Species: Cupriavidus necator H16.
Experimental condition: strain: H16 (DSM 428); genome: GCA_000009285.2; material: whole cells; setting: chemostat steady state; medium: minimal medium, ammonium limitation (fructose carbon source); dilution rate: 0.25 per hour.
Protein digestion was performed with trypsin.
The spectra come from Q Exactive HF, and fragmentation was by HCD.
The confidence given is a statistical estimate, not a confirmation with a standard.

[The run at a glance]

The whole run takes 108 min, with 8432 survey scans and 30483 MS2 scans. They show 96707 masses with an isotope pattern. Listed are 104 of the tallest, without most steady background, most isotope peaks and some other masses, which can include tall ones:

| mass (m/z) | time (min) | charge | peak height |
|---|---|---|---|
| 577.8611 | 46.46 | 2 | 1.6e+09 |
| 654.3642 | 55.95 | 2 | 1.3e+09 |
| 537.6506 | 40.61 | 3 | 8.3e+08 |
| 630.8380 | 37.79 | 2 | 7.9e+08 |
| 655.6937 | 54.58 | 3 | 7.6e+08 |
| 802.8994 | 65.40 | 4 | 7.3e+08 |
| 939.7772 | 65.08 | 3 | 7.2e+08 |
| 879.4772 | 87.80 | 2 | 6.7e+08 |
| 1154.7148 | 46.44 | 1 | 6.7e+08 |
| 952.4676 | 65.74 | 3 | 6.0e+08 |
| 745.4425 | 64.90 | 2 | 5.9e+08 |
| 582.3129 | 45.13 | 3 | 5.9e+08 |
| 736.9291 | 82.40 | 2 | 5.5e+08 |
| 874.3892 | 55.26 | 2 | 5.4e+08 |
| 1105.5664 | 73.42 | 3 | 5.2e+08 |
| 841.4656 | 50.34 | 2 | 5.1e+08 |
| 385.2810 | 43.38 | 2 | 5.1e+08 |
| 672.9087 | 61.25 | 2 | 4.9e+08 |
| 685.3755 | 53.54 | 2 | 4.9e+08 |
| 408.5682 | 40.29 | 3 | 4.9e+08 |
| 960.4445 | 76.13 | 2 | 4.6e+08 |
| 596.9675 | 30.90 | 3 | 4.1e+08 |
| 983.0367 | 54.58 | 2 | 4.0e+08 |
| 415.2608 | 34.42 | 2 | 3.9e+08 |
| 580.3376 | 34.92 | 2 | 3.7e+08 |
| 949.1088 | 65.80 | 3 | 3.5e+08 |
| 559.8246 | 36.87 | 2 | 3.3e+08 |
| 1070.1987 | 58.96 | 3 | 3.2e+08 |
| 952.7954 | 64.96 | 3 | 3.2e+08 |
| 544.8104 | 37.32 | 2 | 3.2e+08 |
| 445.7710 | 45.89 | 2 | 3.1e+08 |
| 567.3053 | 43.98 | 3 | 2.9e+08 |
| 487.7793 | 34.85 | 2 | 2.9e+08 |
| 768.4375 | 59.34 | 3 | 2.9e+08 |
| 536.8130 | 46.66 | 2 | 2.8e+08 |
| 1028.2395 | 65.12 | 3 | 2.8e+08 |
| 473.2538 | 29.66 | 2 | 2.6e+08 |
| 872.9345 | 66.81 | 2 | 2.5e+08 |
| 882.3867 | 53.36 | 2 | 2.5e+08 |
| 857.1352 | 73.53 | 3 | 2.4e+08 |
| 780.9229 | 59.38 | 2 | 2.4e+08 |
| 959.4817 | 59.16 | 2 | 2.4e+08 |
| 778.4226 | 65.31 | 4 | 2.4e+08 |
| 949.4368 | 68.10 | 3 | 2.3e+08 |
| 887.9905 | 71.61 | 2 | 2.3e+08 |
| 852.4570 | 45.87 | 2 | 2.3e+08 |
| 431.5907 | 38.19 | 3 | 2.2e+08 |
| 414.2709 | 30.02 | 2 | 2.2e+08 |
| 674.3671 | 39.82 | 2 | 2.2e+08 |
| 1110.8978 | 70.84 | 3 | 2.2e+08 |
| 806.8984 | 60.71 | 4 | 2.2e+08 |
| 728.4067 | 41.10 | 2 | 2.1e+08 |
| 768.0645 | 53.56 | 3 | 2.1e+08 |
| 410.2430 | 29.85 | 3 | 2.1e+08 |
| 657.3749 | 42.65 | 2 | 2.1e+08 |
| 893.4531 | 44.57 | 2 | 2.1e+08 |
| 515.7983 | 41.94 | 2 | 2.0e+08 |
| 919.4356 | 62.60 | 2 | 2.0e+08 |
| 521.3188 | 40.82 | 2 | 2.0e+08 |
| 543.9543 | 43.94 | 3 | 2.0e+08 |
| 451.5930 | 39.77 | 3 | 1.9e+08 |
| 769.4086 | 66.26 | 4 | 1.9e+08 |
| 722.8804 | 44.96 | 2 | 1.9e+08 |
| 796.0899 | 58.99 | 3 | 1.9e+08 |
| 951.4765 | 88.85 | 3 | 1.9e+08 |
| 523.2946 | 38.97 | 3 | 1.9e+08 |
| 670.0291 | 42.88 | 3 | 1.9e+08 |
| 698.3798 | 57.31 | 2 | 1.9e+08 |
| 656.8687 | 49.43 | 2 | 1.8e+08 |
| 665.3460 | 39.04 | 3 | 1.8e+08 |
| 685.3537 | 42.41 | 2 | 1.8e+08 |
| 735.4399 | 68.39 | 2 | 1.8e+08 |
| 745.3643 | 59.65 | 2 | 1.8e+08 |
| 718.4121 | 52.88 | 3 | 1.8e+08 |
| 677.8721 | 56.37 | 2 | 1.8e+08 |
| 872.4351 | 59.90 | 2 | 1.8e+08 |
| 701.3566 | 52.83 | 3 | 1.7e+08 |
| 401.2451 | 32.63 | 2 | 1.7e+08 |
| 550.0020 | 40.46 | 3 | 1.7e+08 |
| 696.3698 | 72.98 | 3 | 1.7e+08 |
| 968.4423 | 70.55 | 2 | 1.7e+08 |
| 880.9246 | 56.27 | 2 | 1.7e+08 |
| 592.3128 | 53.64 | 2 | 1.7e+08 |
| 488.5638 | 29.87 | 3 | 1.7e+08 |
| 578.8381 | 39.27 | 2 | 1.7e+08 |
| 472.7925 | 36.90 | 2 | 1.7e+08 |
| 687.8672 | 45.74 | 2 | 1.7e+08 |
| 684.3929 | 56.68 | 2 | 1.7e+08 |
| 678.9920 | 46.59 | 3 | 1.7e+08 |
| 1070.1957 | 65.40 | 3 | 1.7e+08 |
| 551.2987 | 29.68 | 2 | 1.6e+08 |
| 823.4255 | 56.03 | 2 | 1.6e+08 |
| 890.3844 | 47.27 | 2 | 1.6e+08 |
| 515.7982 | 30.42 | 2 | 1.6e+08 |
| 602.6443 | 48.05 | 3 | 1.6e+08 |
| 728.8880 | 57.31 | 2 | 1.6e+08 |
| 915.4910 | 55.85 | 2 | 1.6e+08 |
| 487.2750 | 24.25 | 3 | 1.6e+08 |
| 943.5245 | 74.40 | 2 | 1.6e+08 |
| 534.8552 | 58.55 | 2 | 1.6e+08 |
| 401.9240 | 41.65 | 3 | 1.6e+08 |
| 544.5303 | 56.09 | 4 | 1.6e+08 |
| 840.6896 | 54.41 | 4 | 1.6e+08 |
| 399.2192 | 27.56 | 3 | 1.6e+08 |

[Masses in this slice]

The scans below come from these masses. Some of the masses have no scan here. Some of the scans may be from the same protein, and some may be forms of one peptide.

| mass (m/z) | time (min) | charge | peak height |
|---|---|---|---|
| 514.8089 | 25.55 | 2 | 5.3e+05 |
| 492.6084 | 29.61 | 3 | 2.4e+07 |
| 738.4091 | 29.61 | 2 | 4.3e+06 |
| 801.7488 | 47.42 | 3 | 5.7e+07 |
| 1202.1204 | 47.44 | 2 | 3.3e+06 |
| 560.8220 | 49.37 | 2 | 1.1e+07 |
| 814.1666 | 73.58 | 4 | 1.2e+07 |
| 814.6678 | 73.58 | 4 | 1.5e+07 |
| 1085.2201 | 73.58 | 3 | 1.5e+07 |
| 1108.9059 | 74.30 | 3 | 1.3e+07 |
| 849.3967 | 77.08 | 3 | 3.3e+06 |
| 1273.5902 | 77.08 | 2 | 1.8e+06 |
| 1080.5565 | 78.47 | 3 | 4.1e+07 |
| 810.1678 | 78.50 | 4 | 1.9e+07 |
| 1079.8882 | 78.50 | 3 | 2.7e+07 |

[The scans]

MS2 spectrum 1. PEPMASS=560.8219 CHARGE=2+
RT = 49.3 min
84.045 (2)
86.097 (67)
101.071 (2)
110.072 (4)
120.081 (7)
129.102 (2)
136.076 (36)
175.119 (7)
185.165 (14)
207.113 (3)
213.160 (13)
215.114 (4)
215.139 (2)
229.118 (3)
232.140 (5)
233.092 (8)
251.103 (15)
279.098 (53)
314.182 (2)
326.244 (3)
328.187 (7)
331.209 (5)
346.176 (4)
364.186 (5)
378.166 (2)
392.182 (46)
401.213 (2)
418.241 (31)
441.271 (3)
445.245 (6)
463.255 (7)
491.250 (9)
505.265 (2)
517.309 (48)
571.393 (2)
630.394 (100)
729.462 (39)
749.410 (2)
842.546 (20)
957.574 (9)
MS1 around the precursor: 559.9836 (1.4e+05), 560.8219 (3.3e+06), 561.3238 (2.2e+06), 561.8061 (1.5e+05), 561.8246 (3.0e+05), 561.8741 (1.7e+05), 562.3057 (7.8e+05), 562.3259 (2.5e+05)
Peptide call: YDLVLVSVGR
Confidence: near certain, 99%
From: Dihydrolipoyl dehydrogenase (pdhL, Q0KBV8)
Peak labels:
175.119,y1 +R
232.140,y2 +G
331.209,y3 +V
418.241,y4 +S
517.309,y5 +V
630.394,y6 +L
729.462,y7 +V
842.546,y8 +L
957.574,y9 +D
279.098,b2 +YD
392.182,b3 +L
491.250,b4 +V
215.114,y2-NH3
314.182,y3-NH3
401.213,y4-NH3
251.103,a2
364.186,a3
463.255,a4
185.165,LV-CO internal
213.160,LV internal
229.118,DL internal
326.244,LVL internal
328.187,DLV internal
441.271,DLVL internal
86.097,imm. L/I
136.076,imm. Y

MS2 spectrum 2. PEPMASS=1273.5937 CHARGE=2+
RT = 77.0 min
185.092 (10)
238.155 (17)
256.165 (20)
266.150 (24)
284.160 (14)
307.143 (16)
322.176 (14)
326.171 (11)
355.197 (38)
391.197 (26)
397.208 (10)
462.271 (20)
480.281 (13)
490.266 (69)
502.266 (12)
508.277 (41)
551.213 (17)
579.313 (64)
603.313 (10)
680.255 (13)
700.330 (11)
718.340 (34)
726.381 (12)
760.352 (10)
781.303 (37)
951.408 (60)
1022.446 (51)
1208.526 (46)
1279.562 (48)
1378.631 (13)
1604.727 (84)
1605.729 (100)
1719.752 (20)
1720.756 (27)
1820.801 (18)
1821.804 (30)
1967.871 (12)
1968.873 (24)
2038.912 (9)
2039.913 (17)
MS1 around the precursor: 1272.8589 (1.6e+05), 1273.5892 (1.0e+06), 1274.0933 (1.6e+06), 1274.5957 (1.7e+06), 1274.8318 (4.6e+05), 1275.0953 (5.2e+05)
Peptide call: [Gln->pyro-Glu]-QIPSVAFTDPEVAWAGLTEDEC[Carbamidomethyl]K
Confidence: near certain, 99%
From: Dihydrolipoyl dehydrogenase (pdhL, Q0KBV8)
Peak labels:
307.143,y2 +C[Carbamidomethyl]K
551.213,y4 +DE
680.255,y5 +E
781.303,y6 +T
951.408,y8 +GL
1022.446,y9 +A
1208.526,y10 +W
1279.562,y11 +A
1378.631,y12 +V
1604.727,y14 +PE
1719.752,y15 +D
1820.801,y16 +T
1967.871,y17 +F
2038.912,y18 +A
322.176,b3 +[Gln->pyro-Glu]-QIP
508.277,b5 +SV
579.313,b6 +A
726.381,b7 +F
391.197,b4-H2O
490.266,b5-H2O
480.281,a5
185.092,PS internal
266.150,PSV-H2O internal
284.160,PSV internal
326.171,PEV internal
355.197,PSVA internal
397.208,PEVA internal
502.266,PSVAF internal
603.313,PSVAFT internal
1605.729,y14 13C
1720.756,y15 13C
1821.804,y16 13C
1968.873,y17 13C
2039.913,y18 13C

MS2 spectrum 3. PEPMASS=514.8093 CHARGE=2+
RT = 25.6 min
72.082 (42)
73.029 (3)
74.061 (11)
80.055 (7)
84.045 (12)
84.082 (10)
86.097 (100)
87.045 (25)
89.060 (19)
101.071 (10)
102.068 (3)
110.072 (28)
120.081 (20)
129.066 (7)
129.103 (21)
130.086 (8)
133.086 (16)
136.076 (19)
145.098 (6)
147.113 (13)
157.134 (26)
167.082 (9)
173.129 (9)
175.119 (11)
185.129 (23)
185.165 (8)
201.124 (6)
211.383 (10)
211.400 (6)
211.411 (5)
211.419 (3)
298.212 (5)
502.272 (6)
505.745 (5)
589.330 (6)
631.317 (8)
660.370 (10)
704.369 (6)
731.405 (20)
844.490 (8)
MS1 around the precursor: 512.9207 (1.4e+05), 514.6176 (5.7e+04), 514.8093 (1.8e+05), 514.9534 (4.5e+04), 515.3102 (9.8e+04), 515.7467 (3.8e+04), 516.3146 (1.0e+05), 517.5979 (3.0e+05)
Peptide call: AIIAAGSQAVK
Confidence: near certain, 99%
From: Dihydrolipoyl dehydrogenase (pdhL, Q0KBV8)
Peak labels:
147.113,y1 +K
589.330,y6
660.370,y7 +A
731.405,y8 +A
844.490,y9 +I
185.129,b2 +AI
298.212,b3 +I
129.103,y1-H2O
130.086,y1-NH3
157.134,a2
129.066,AG internal
72.082,imm. V
84.045,imm. Q-NH3
84.082,imm. K-NH3
86.097,imm. L/I
101.071,imm. Q

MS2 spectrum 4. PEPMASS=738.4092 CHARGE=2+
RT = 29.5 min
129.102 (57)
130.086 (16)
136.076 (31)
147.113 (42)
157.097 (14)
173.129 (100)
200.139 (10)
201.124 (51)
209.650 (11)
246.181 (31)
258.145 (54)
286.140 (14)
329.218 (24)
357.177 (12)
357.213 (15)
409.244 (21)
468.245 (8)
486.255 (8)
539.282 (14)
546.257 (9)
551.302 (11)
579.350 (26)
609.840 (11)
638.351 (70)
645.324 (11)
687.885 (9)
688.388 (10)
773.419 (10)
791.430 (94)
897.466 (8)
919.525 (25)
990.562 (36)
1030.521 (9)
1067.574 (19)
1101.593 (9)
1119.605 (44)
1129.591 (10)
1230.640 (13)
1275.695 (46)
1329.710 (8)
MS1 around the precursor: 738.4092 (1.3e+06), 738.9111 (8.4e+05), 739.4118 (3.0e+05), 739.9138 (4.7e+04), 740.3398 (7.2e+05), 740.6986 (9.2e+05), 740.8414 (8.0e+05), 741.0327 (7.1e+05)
Peptide call: TVGVEAKPDGIYVK
Confidence: near certain, 99%
From: Dihydrolipoyl dehydrogenase (pdhL, Q0KBV8)
Peak labels:
147.113,y1 +K
246.181,y2 +V
409.244,y3 +Y
579.350,y5 +GI
791.430,y7 +PD
919.525,y8 +K
990.562,y9 +A
1119.605,y10 +E
609.840,y11(2+) +V
1275.695,y12 +G
638.351,y12(2+)
687.885,y13(2+) +V
201.124,b2 +TV
258.145,b3 +G
357.213,b4 +V
486.255,b5 +E
897.466,b9
1067.574,b11 +GI
1230.640,b12 +Y
1329.710,b13 +V
129.102,y1-H2O
130.086,y1-NH3
773.419,y7-H2O
1101.593,y10-H2O
551.302,y10-H2O(2+)
468.245,b5-H2O
539.282,b6-H2O
173.129,a2
329.218,a4
157.097,VG internal
200.139,AK internal
286.140,GVE internal
357.177,GVEA internal
546.257,PDGIY internal
645.324,PDGIYV internal
136.076,imm. Y
688.388,y13(2+) 13C

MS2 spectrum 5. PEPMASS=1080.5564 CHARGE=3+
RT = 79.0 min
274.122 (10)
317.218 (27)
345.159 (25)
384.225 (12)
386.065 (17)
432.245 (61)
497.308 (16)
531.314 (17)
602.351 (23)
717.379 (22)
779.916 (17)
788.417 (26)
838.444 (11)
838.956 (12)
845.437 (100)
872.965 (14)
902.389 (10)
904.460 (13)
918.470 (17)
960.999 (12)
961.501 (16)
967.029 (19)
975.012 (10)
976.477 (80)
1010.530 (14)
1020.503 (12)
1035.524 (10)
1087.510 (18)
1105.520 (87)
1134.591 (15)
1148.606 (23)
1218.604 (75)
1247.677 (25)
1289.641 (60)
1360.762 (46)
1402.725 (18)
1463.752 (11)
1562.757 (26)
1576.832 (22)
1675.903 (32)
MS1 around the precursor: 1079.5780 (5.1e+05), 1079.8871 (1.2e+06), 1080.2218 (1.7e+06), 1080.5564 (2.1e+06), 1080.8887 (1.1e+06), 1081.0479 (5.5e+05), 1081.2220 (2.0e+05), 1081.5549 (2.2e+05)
Peptide call: VIGGGIVGTHAGDLISEVC[Carbamidomethyl]LAIEMGADAVDIGK with an M+2 precursor
Confidence: near certain, 99%
From: Dihydrolipoyl dehydrogenase (pdhL, Q0KBV8)
Peak labels:
317.218,y3 +IGK
432.245,y4 +D
531.314,y5 +V
602.351,y6 +A
717.379,y7 +D
788.417,y8 +A
845.437,y9 +G
976.477,y10 +M
1105.520,y11 +E
1218.604,y12 +I
1289.641,y13 +A
1402.725,y14 +L
1562.757,y15 +C[Carbamidomethyl]
384.225,b5
497.308,b6 +I
1134.591,b13
1247.677,b14 +L
1360.762,b15 +I
1576.832,b17 +SE
1675.903,b18 +V
918.470,b19(2+) +C[Carbamidomethyl]
975.012,b20(2+) +L
1010.530,b21(2+) +A
1087.510,y11-H2O
779.916,b17-H2O(2+)
274.122,C[Carbamidomethyl]L internal
345.159,C[Carbamidomethyl]LA internal

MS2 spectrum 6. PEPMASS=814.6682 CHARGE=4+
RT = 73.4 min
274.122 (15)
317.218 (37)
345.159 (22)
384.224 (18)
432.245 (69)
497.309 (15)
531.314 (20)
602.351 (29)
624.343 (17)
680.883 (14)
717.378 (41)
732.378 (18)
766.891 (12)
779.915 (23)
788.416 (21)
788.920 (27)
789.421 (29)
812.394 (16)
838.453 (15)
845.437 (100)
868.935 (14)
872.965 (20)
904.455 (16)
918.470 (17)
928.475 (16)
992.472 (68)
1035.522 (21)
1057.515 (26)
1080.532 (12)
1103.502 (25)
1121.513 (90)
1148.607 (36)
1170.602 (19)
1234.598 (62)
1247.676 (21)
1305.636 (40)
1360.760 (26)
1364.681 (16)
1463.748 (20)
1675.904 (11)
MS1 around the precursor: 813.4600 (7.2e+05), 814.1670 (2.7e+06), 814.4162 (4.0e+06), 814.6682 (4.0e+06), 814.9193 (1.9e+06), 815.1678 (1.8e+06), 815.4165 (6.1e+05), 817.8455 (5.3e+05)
Peptide call: VIGGGIVGTHAGDLISEVC[Carbamidomethyl]LAIEM[Oxidation]GADAVDIGK with an M+2 precursor
Confidence: near certain, 99%
From: Dihydrolipoyl dehydrogenase (pdhL, Q0KBV8)
Peak labels:
317.218,y3 +IGK
432.245,y4 +D
531.314,y5 +V
602.351,y6 +A
717.378,y7 +D
788.416,y8 +A
845.437,y9 +G
992.472,y10 +M[Oxidation]
1121.513,y11 +E
1234.598,y12 +I
1305.636,y13 +A
384.224,b5
497.309,b6 +I
1247.676,b14
624.343,b14(2+)
1360.760,b15 +I
680.883,b15(2+)
788.920,b17(2+) +SE
1675.904,b18 +V
838.453,b18(2+)
918.470,b19(2+) +C[Carbamidomethyl]
928.475,y10-CH4SO
1057.515,y11-CH4SO
1103.502,y11-H2O
1170.602,y12-CH4SO
779.915,b17-H2O(2+)
274.122,C[Carbamidomethyl]L internal
345.159,C[Carbamidomethyl]LA internal
789.421,b17(2+) 13C

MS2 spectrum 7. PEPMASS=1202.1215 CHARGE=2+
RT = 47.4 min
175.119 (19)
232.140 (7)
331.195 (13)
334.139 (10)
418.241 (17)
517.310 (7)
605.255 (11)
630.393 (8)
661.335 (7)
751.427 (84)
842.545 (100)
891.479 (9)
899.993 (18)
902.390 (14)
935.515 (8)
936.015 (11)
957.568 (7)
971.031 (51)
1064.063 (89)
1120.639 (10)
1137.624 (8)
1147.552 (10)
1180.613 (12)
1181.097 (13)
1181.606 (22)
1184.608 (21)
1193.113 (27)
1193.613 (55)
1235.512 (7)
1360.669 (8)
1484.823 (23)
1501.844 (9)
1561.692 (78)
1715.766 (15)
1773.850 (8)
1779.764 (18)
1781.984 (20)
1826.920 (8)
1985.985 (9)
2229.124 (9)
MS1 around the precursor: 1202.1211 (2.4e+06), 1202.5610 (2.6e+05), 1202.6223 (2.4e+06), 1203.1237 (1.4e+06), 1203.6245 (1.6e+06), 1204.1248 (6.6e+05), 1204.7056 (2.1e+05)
Compared with scan 1, the neutral mass is about 1282.60 Da heavier. Recurring here: scan 1's y1, y2, y4, y5, y6, y8 and y9. Shifted by that mass: that scan's b2 to 1561.692 (b14 here), b4 to 1773.850 (b16 here).
Peptide call: FEGEAAPAEPQRYDLVLVSVGR
Confidence: near certain, 99%
From: Dihydrolipoyl dehydrogenase (pdhL, Q0KBV8)
Peak labels:
175.119,y1 +R
232.140,y2 +G
418.241,y4 +SV
517.310,y5 +V
630.393,y6 +L
842.545,y8 +LV
957.568,y9 +D
1120.639,y10 +Y
1501.844,y13 +PQR
751.427,y13(2+)
899.993,y16(2+) +PAE
935.515,y17(2+) +A
971.031,y18(2+) +A
1064.063,y20(2+) +GE
334.139,b3 +FEG
605.255,b6 +EAA
902.390,b9 +PAE
1561.692,b14
1773.850,b16 +LV
1985.985,b18 +LV
2229.124,b21 +SVG
1484.823,y13-NH3
891.479,y16-NH3(2+)
1193.113,p-H2O(2+)
1193.613,p-NH3(2+)
936.015,y17(2+) 13C

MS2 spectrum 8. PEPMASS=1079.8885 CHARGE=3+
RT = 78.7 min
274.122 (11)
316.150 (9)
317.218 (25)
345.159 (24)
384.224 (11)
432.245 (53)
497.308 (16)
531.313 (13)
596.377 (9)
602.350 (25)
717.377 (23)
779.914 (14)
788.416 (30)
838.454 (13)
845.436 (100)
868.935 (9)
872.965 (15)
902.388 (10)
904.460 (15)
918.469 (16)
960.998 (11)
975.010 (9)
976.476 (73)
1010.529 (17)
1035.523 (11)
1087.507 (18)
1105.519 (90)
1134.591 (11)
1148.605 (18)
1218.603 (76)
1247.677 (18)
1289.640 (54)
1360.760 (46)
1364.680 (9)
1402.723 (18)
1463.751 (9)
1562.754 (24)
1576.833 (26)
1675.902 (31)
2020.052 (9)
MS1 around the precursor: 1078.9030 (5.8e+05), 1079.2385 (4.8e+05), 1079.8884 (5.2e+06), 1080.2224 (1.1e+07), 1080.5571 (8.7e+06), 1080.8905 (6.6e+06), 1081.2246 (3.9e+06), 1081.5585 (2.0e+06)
Peptide call: VIGGGIVGTHAGDLISEVC[Carbamidomethyl]LAIEMGADAVDIGK
Confidence: near certain, 99%
From: Dihydrolipoyl dehydrogenase (pdhL, Q0KBV8)
Peak labels:
317.218,y3 +IGK
432.245,y4 +D
531.313,y5 +V
602.350,y6 +A
717.377,y7 +D
788.416,y8 +A
845.436,y9 +G
976.476,y10 +M
1105.519,y11 +E
1218.603,y12 +I
1289.640,y13 +A
1402.723,y14 +L
1562.754,y15 +C[Carbamidomethyl]
384.224,b5
497.308,b6 +I
596.377,b7 +V
1134.591,b13
1247.677,b14 +L
1360.760,b15 +I
1576.833,b17 +SE
1675.902,b18 +V
838.454,b18(2+)
918.469,b19(2+) +C[Carbamidomethyl]
975.010,b20(2+) +L
2020.052,b21 +A
1010.529,b21(2+)
1087.507,y11-H2O
779.914,b17-H2O(2+)
274.122,C[Carbamidomethyl]L internal
316.150,SEV internal
345.159,C[Carbamidomethyl]LA internal

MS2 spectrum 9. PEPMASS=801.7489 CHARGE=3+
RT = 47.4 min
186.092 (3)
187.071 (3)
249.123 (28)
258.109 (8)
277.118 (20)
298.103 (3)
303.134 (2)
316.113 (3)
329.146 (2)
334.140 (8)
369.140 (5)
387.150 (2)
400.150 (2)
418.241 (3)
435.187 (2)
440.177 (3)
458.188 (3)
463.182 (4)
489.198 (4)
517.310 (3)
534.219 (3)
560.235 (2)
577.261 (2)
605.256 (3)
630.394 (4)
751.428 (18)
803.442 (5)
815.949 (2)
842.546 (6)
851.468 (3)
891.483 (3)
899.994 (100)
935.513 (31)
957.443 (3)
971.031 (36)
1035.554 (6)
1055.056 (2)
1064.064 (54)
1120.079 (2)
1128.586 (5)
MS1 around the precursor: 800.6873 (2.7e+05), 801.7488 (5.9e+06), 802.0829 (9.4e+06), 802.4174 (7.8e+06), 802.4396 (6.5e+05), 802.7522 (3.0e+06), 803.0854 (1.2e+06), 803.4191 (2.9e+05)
Same neutral mass as scan 7, in a different charge state and at about the same time. The peaks in common include scan 7's y5, y6, y8, y13(2+), y16(2+), y17(2+), y18(2+) and y20(2+).
Peptide call: FEGEAAPAEPQRYDLVLVSVGR
Confidence: near certain, 99%
From: Dihydrolipoyl dehydrogenase (pdhL, Q0KBV8)
Peak labels:
418.241,y4
517.310,y5 +V
630.394,y6 +L
842.546,y8 +LV
751.428,y13(2+)
815.949,y14(2+) +E
851.468,y15(2+) +A
899.994,y16(2+) +P
935.513,y17(2+) +A
971.031,y18(2+) +A
1035.554,y19(2+) +E
1064.064,y20(2+) +G
1128.586,y21(2+) +E
277.118,b2 +FE
334.140,b3 +G
463.182,b4 +E
534.219,b5 +A
605.256,b6 +A
891.483,y16-NH3(2+)
1055.056,y20-H2O(2+)
1120.079,y21-NH3(2+)
249.123,a2
435.187,a4
577.261,a6
187.071,EG internal
258.109,GEA internal
298.103,EGE-H2O internal
316.113,EGE internal
329.146,GEAA internal
387.150,EGEA internal

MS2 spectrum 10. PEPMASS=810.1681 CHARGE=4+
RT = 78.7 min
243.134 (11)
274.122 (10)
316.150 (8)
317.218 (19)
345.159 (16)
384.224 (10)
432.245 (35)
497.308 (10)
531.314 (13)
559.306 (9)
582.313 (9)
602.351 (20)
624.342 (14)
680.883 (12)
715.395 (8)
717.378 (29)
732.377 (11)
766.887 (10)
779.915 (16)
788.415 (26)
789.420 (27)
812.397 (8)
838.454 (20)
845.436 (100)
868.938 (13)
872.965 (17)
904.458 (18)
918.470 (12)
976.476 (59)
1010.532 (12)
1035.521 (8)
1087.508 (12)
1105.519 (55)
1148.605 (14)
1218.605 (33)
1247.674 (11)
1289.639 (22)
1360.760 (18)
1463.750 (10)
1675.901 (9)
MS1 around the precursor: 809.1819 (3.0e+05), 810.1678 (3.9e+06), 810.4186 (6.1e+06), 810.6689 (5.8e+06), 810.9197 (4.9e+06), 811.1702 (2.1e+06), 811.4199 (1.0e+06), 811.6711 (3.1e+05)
Same neutral mass as scan 8, at another charge and at about the same time. The peaks in common include that scan's y6, y7, y8, y9, y10, y11, y12 and y13.
Peptide call: VIGGGIVGTHAGDLISEVC[Carbamidomethyl]LAIEMGADAVDIGK
Confidence: near certain, 99%
From: Dihydrolipoyl dehydrogenase (pdhL, Q0KBV8)
Peak labels:
317.218,y3 +IGK
432.245,y4 +D
531.314,y5 +V
602.351,y6 +A
717.378,y7 +D
788.415,y8 +A
845.436,y9 +G
976.476,y10 +M
1105.519,y11 +E
1218.605,y12 +I
1289.639,y13 +A
384.224,b5
497.308,b6 +I
1247.674,b14
624.342,b14(2+)
1360.760,b15 +I
680.883,b15(2+)
1675.901,b18 +SEV
838.454,b18(2+)
918.470,b19(2+) +C[Carbamidomethyl]
1010.532,b21(2+) +LA
1087.508,y11-H2O
715.395,b16-H2O(2+)
779.915,b17-H2O(2+)
243.134,IE internal
274.122,C[Carbamidomethyl]L internal
316.150,SEV internal
345.159,C[Carbamidomethyl]LA internal
789.420,y8 13C

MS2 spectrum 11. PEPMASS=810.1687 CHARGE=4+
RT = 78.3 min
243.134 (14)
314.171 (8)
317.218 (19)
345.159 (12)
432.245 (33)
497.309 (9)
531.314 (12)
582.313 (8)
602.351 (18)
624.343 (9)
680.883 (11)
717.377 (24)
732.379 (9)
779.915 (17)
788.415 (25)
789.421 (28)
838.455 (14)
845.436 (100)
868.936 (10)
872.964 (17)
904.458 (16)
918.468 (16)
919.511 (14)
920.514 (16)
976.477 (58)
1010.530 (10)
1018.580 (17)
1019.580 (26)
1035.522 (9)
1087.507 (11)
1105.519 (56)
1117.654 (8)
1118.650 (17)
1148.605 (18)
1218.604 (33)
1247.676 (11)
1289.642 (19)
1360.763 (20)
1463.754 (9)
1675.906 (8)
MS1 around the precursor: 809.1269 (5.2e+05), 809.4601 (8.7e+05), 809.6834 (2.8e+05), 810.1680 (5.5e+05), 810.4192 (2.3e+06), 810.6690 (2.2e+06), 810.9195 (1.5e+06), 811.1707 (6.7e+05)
Same neutral mass as scan 8, at another charge and at about the same time. The peaks in common include that scan's y6, y7, y8, y9, y10, y11, y12 and y13.
Peptide call: VIGGGIVGTHAGDLISEVC[Carbamidomethyl]LAIEMGADAVDIGK
Confidence: near certain, 99%
From: Dihydrolipoyl dehydrogenase (pdhL, Q0KBV8)
Peak labels:
317.218,y3 +IGK
432.245,y4 +D
531.314,y5 +V
602.351,y6 +A
717.377,y7 +D
788.415,y8 +A
845.436,y9 +G
976.477,y10 +M
1105.519,y11 +E
1218.604,y12 +I
1289.642,y13 +A
497.309,b6
1247.676,b14
624.343,b14(2+)
1360.763,b15 +I
680.883,b15(2+)
1675.906,b18 +SEV
838.455,b18(2+)
918.468,b19(2+) +C[Carbamidomethyl]
1010.530,b21(2+) +LA
1087.507,y11-H2O
779.915,b17-H2O(2+)
243.134,IE internal
314.171,AIE internal
345.159,C[Carbamidomethyl]LA internal

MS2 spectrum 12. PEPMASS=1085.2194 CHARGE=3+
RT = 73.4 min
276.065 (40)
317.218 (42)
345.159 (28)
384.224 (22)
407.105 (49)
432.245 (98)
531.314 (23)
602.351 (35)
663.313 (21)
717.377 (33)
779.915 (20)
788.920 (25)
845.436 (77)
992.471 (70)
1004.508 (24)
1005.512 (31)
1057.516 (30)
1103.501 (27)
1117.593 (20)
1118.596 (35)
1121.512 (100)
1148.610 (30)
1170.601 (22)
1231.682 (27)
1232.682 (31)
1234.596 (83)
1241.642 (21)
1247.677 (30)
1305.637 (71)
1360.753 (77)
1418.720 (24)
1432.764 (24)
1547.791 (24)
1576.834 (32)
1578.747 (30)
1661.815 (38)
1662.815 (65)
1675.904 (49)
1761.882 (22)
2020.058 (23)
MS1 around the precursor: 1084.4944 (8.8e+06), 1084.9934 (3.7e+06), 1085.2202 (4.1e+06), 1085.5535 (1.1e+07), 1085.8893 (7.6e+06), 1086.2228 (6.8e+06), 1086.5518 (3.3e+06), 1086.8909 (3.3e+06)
Against scan 11, this peptide measures about 15.99 Da heavier. Shared peaks include scan 11's b15, b18, y3, y4, y5, y6, y7 and y9. Shifted by that mass: scan 11's y10 to 992.471, y11 to 1121.512, y12 to 1234.596, y13 to 1305.637.
Peptide call: VIGGGIVGTHAGDLISEVC[Carbamidomethyl]LAIEM[Oxidation]GADAVDIGK
Confidence: near certain, 99%
From: Dihydrolipoyl dehydrogenase (pdhL, Q0KBV8)
Peak labels:
317.218,y3 +IGK
432.245,y4 +D
531.314,y5 +V
602.351,y6 +A
717.377,y7 +D
845.436,y9 +GA
992.471,y10 +M[Oxidation]
1121.512,y11 +E
1234.596,y12 +I
1305.637,y13 +A
1418.720,y14 +L
1578.747,y15 +C[Carbamidomethyl]
384.224,b5
1247.677,b14
1360.753,b15 +I
1576.834,b17 +SE
788.920,b17(2+)
1675.904,b18 +V
2020.058,b21 +C[Carbamidomethyl]LA
1057.516,y11-CH4SO
1103.501,y11-H2O
1170.601,y12-CH4SO
1241.642,y13-CH4SO
779.915,b17-H2O(2+)
345.159,C[Carbamidomethyl]LA internal

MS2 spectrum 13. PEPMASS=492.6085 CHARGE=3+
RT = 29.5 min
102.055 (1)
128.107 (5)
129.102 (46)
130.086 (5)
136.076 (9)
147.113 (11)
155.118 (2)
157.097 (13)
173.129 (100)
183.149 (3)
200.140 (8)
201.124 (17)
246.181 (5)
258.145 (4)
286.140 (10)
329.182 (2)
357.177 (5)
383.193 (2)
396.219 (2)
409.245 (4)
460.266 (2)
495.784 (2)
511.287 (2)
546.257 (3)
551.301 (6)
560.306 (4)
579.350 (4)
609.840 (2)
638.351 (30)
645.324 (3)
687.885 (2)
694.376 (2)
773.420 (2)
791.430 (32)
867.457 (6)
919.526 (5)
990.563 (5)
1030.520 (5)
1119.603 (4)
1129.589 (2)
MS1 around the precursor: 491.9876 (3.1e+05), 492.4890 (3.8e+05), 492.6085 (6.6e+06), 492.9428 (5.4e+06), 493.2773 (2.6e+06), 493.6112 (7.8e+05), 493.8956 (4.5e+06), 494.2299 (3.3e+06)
The same neutral mass as scan 4, in a different charge state and at about the same time. Recurring here: that scan's y5, y7, y8, y9, y10, y11(2+), y12(2+) and y13(2+).
Peptide call: TVGVEAKPDGIYVK
Confidence: near certain, 99%
From: Dihydrolipoyl dehydrogenase (pdhL, Q0KBV8)
Peak labels:
147.113,y1 +K
246.181,y2 +V
409.245,y3 +Y
579.350,y5 +GI
694.376,y6 +D
791.430,y7 +P
396.219,y7(2+)
919.526,y8 +K
460.266,y8(2+)
990.563,y9 +A
495.784,y9(2+)
1119.603,y10 +E
560.306,y10(2+)
609.840,y11(2+) +V
638.351,y12(2+) +G
687.885,y13(2+) +V
201.124,b2 +TV
258.145,b3 +G
129.102,y1-H2O
130.086,y1-NH3
773.420,y7-H2O
551.301,y10-H2O(2+)
173.129,a2
157.097,VG internal
200.140,AK internal
286.140,GVE internal
329.182,EAK internal
357.177,GVEA internal
383.193,PDGI internal
546.257,PDGIY internal
645.324,PDGIYV internal
102.055,imm. E
136.076,imm. Y

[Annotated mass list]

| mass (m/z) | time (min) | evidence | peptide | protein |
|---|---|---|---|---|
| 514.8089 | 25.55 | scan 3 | AIIAAGSQAVK | pdhL |
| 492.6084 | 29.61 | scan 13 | TVGVEAKPDGIYVK | pdhL |
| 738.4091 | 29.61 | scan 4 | TVGVEAKPDGIYVK | pdhL |
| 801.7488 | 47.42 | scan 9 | FEGEAAPAEPQRYDLVLVSVGR | pdhL |
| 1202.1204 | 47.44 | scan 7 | FEGEAAPAEPQRYDLVLVSVGR | pdhL |
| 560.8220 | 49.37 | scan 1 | YDLVLVSVGR | pdhL |
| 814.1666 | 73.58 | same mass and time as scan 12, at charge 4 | VIGGGIVGTHAGDLISEVC[Carbamidomethyl]LAIEM[Oxidation]GADAVDIGK | pdhL |
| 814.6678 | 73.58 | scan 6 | VIGGGIVGTHAGDLISEVC[Carbamidomethyl]LAIEM[Oxidation]GADAVDIGK with an M+2 precursor | pdhL |
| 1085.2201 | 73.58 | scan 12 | VIGGGIVGTHAGDLISEVC[Carbamidomethyl]LAIEM[Oxidation]GADAVDIGK | pdhL |
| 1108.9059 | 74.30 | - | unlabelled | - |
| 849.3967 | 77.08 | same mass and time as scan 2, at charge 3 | [Gln->pyro-Glu]-QIPSVAFTDPEVAWAGLTEDEC[Carbamidomethyl]K | pdhL |
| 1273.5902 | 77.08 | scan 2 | [Gln->pyro-Glu]-QIPSVAFTDPEVAWAGLTEDEC[Carbamidomethyl]K | pdhL |
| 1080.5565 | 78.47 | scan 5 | VIGGGIVGTHAGDLISEVC[Carbamidomethyl]LAIEMGADAVDIGK with an M+2 precursor | pdhL |
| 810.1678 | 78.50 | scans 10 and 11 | VIGGGIVGTHAGDLISEVC[Carbamidomethyl]LAIEMGADAVDIGK | pdhL |
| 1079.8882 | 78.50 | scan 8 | VIGGGIVGTHAGDLISEVC[Carbamidomethyl]LAIEMGADAVDIGK | pdhL |

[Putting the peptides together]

- Scans 1, 2, 3, 4, 5, 6, 7, 8, 9, 10, 11, 12 and 13: 6 peptides of Dihydrolipoyl dehydrogenase (pdhL, Q0KBV8). These scans cover residues 263-273, 360-395, 468-490 and 530-562 of its 594 residues.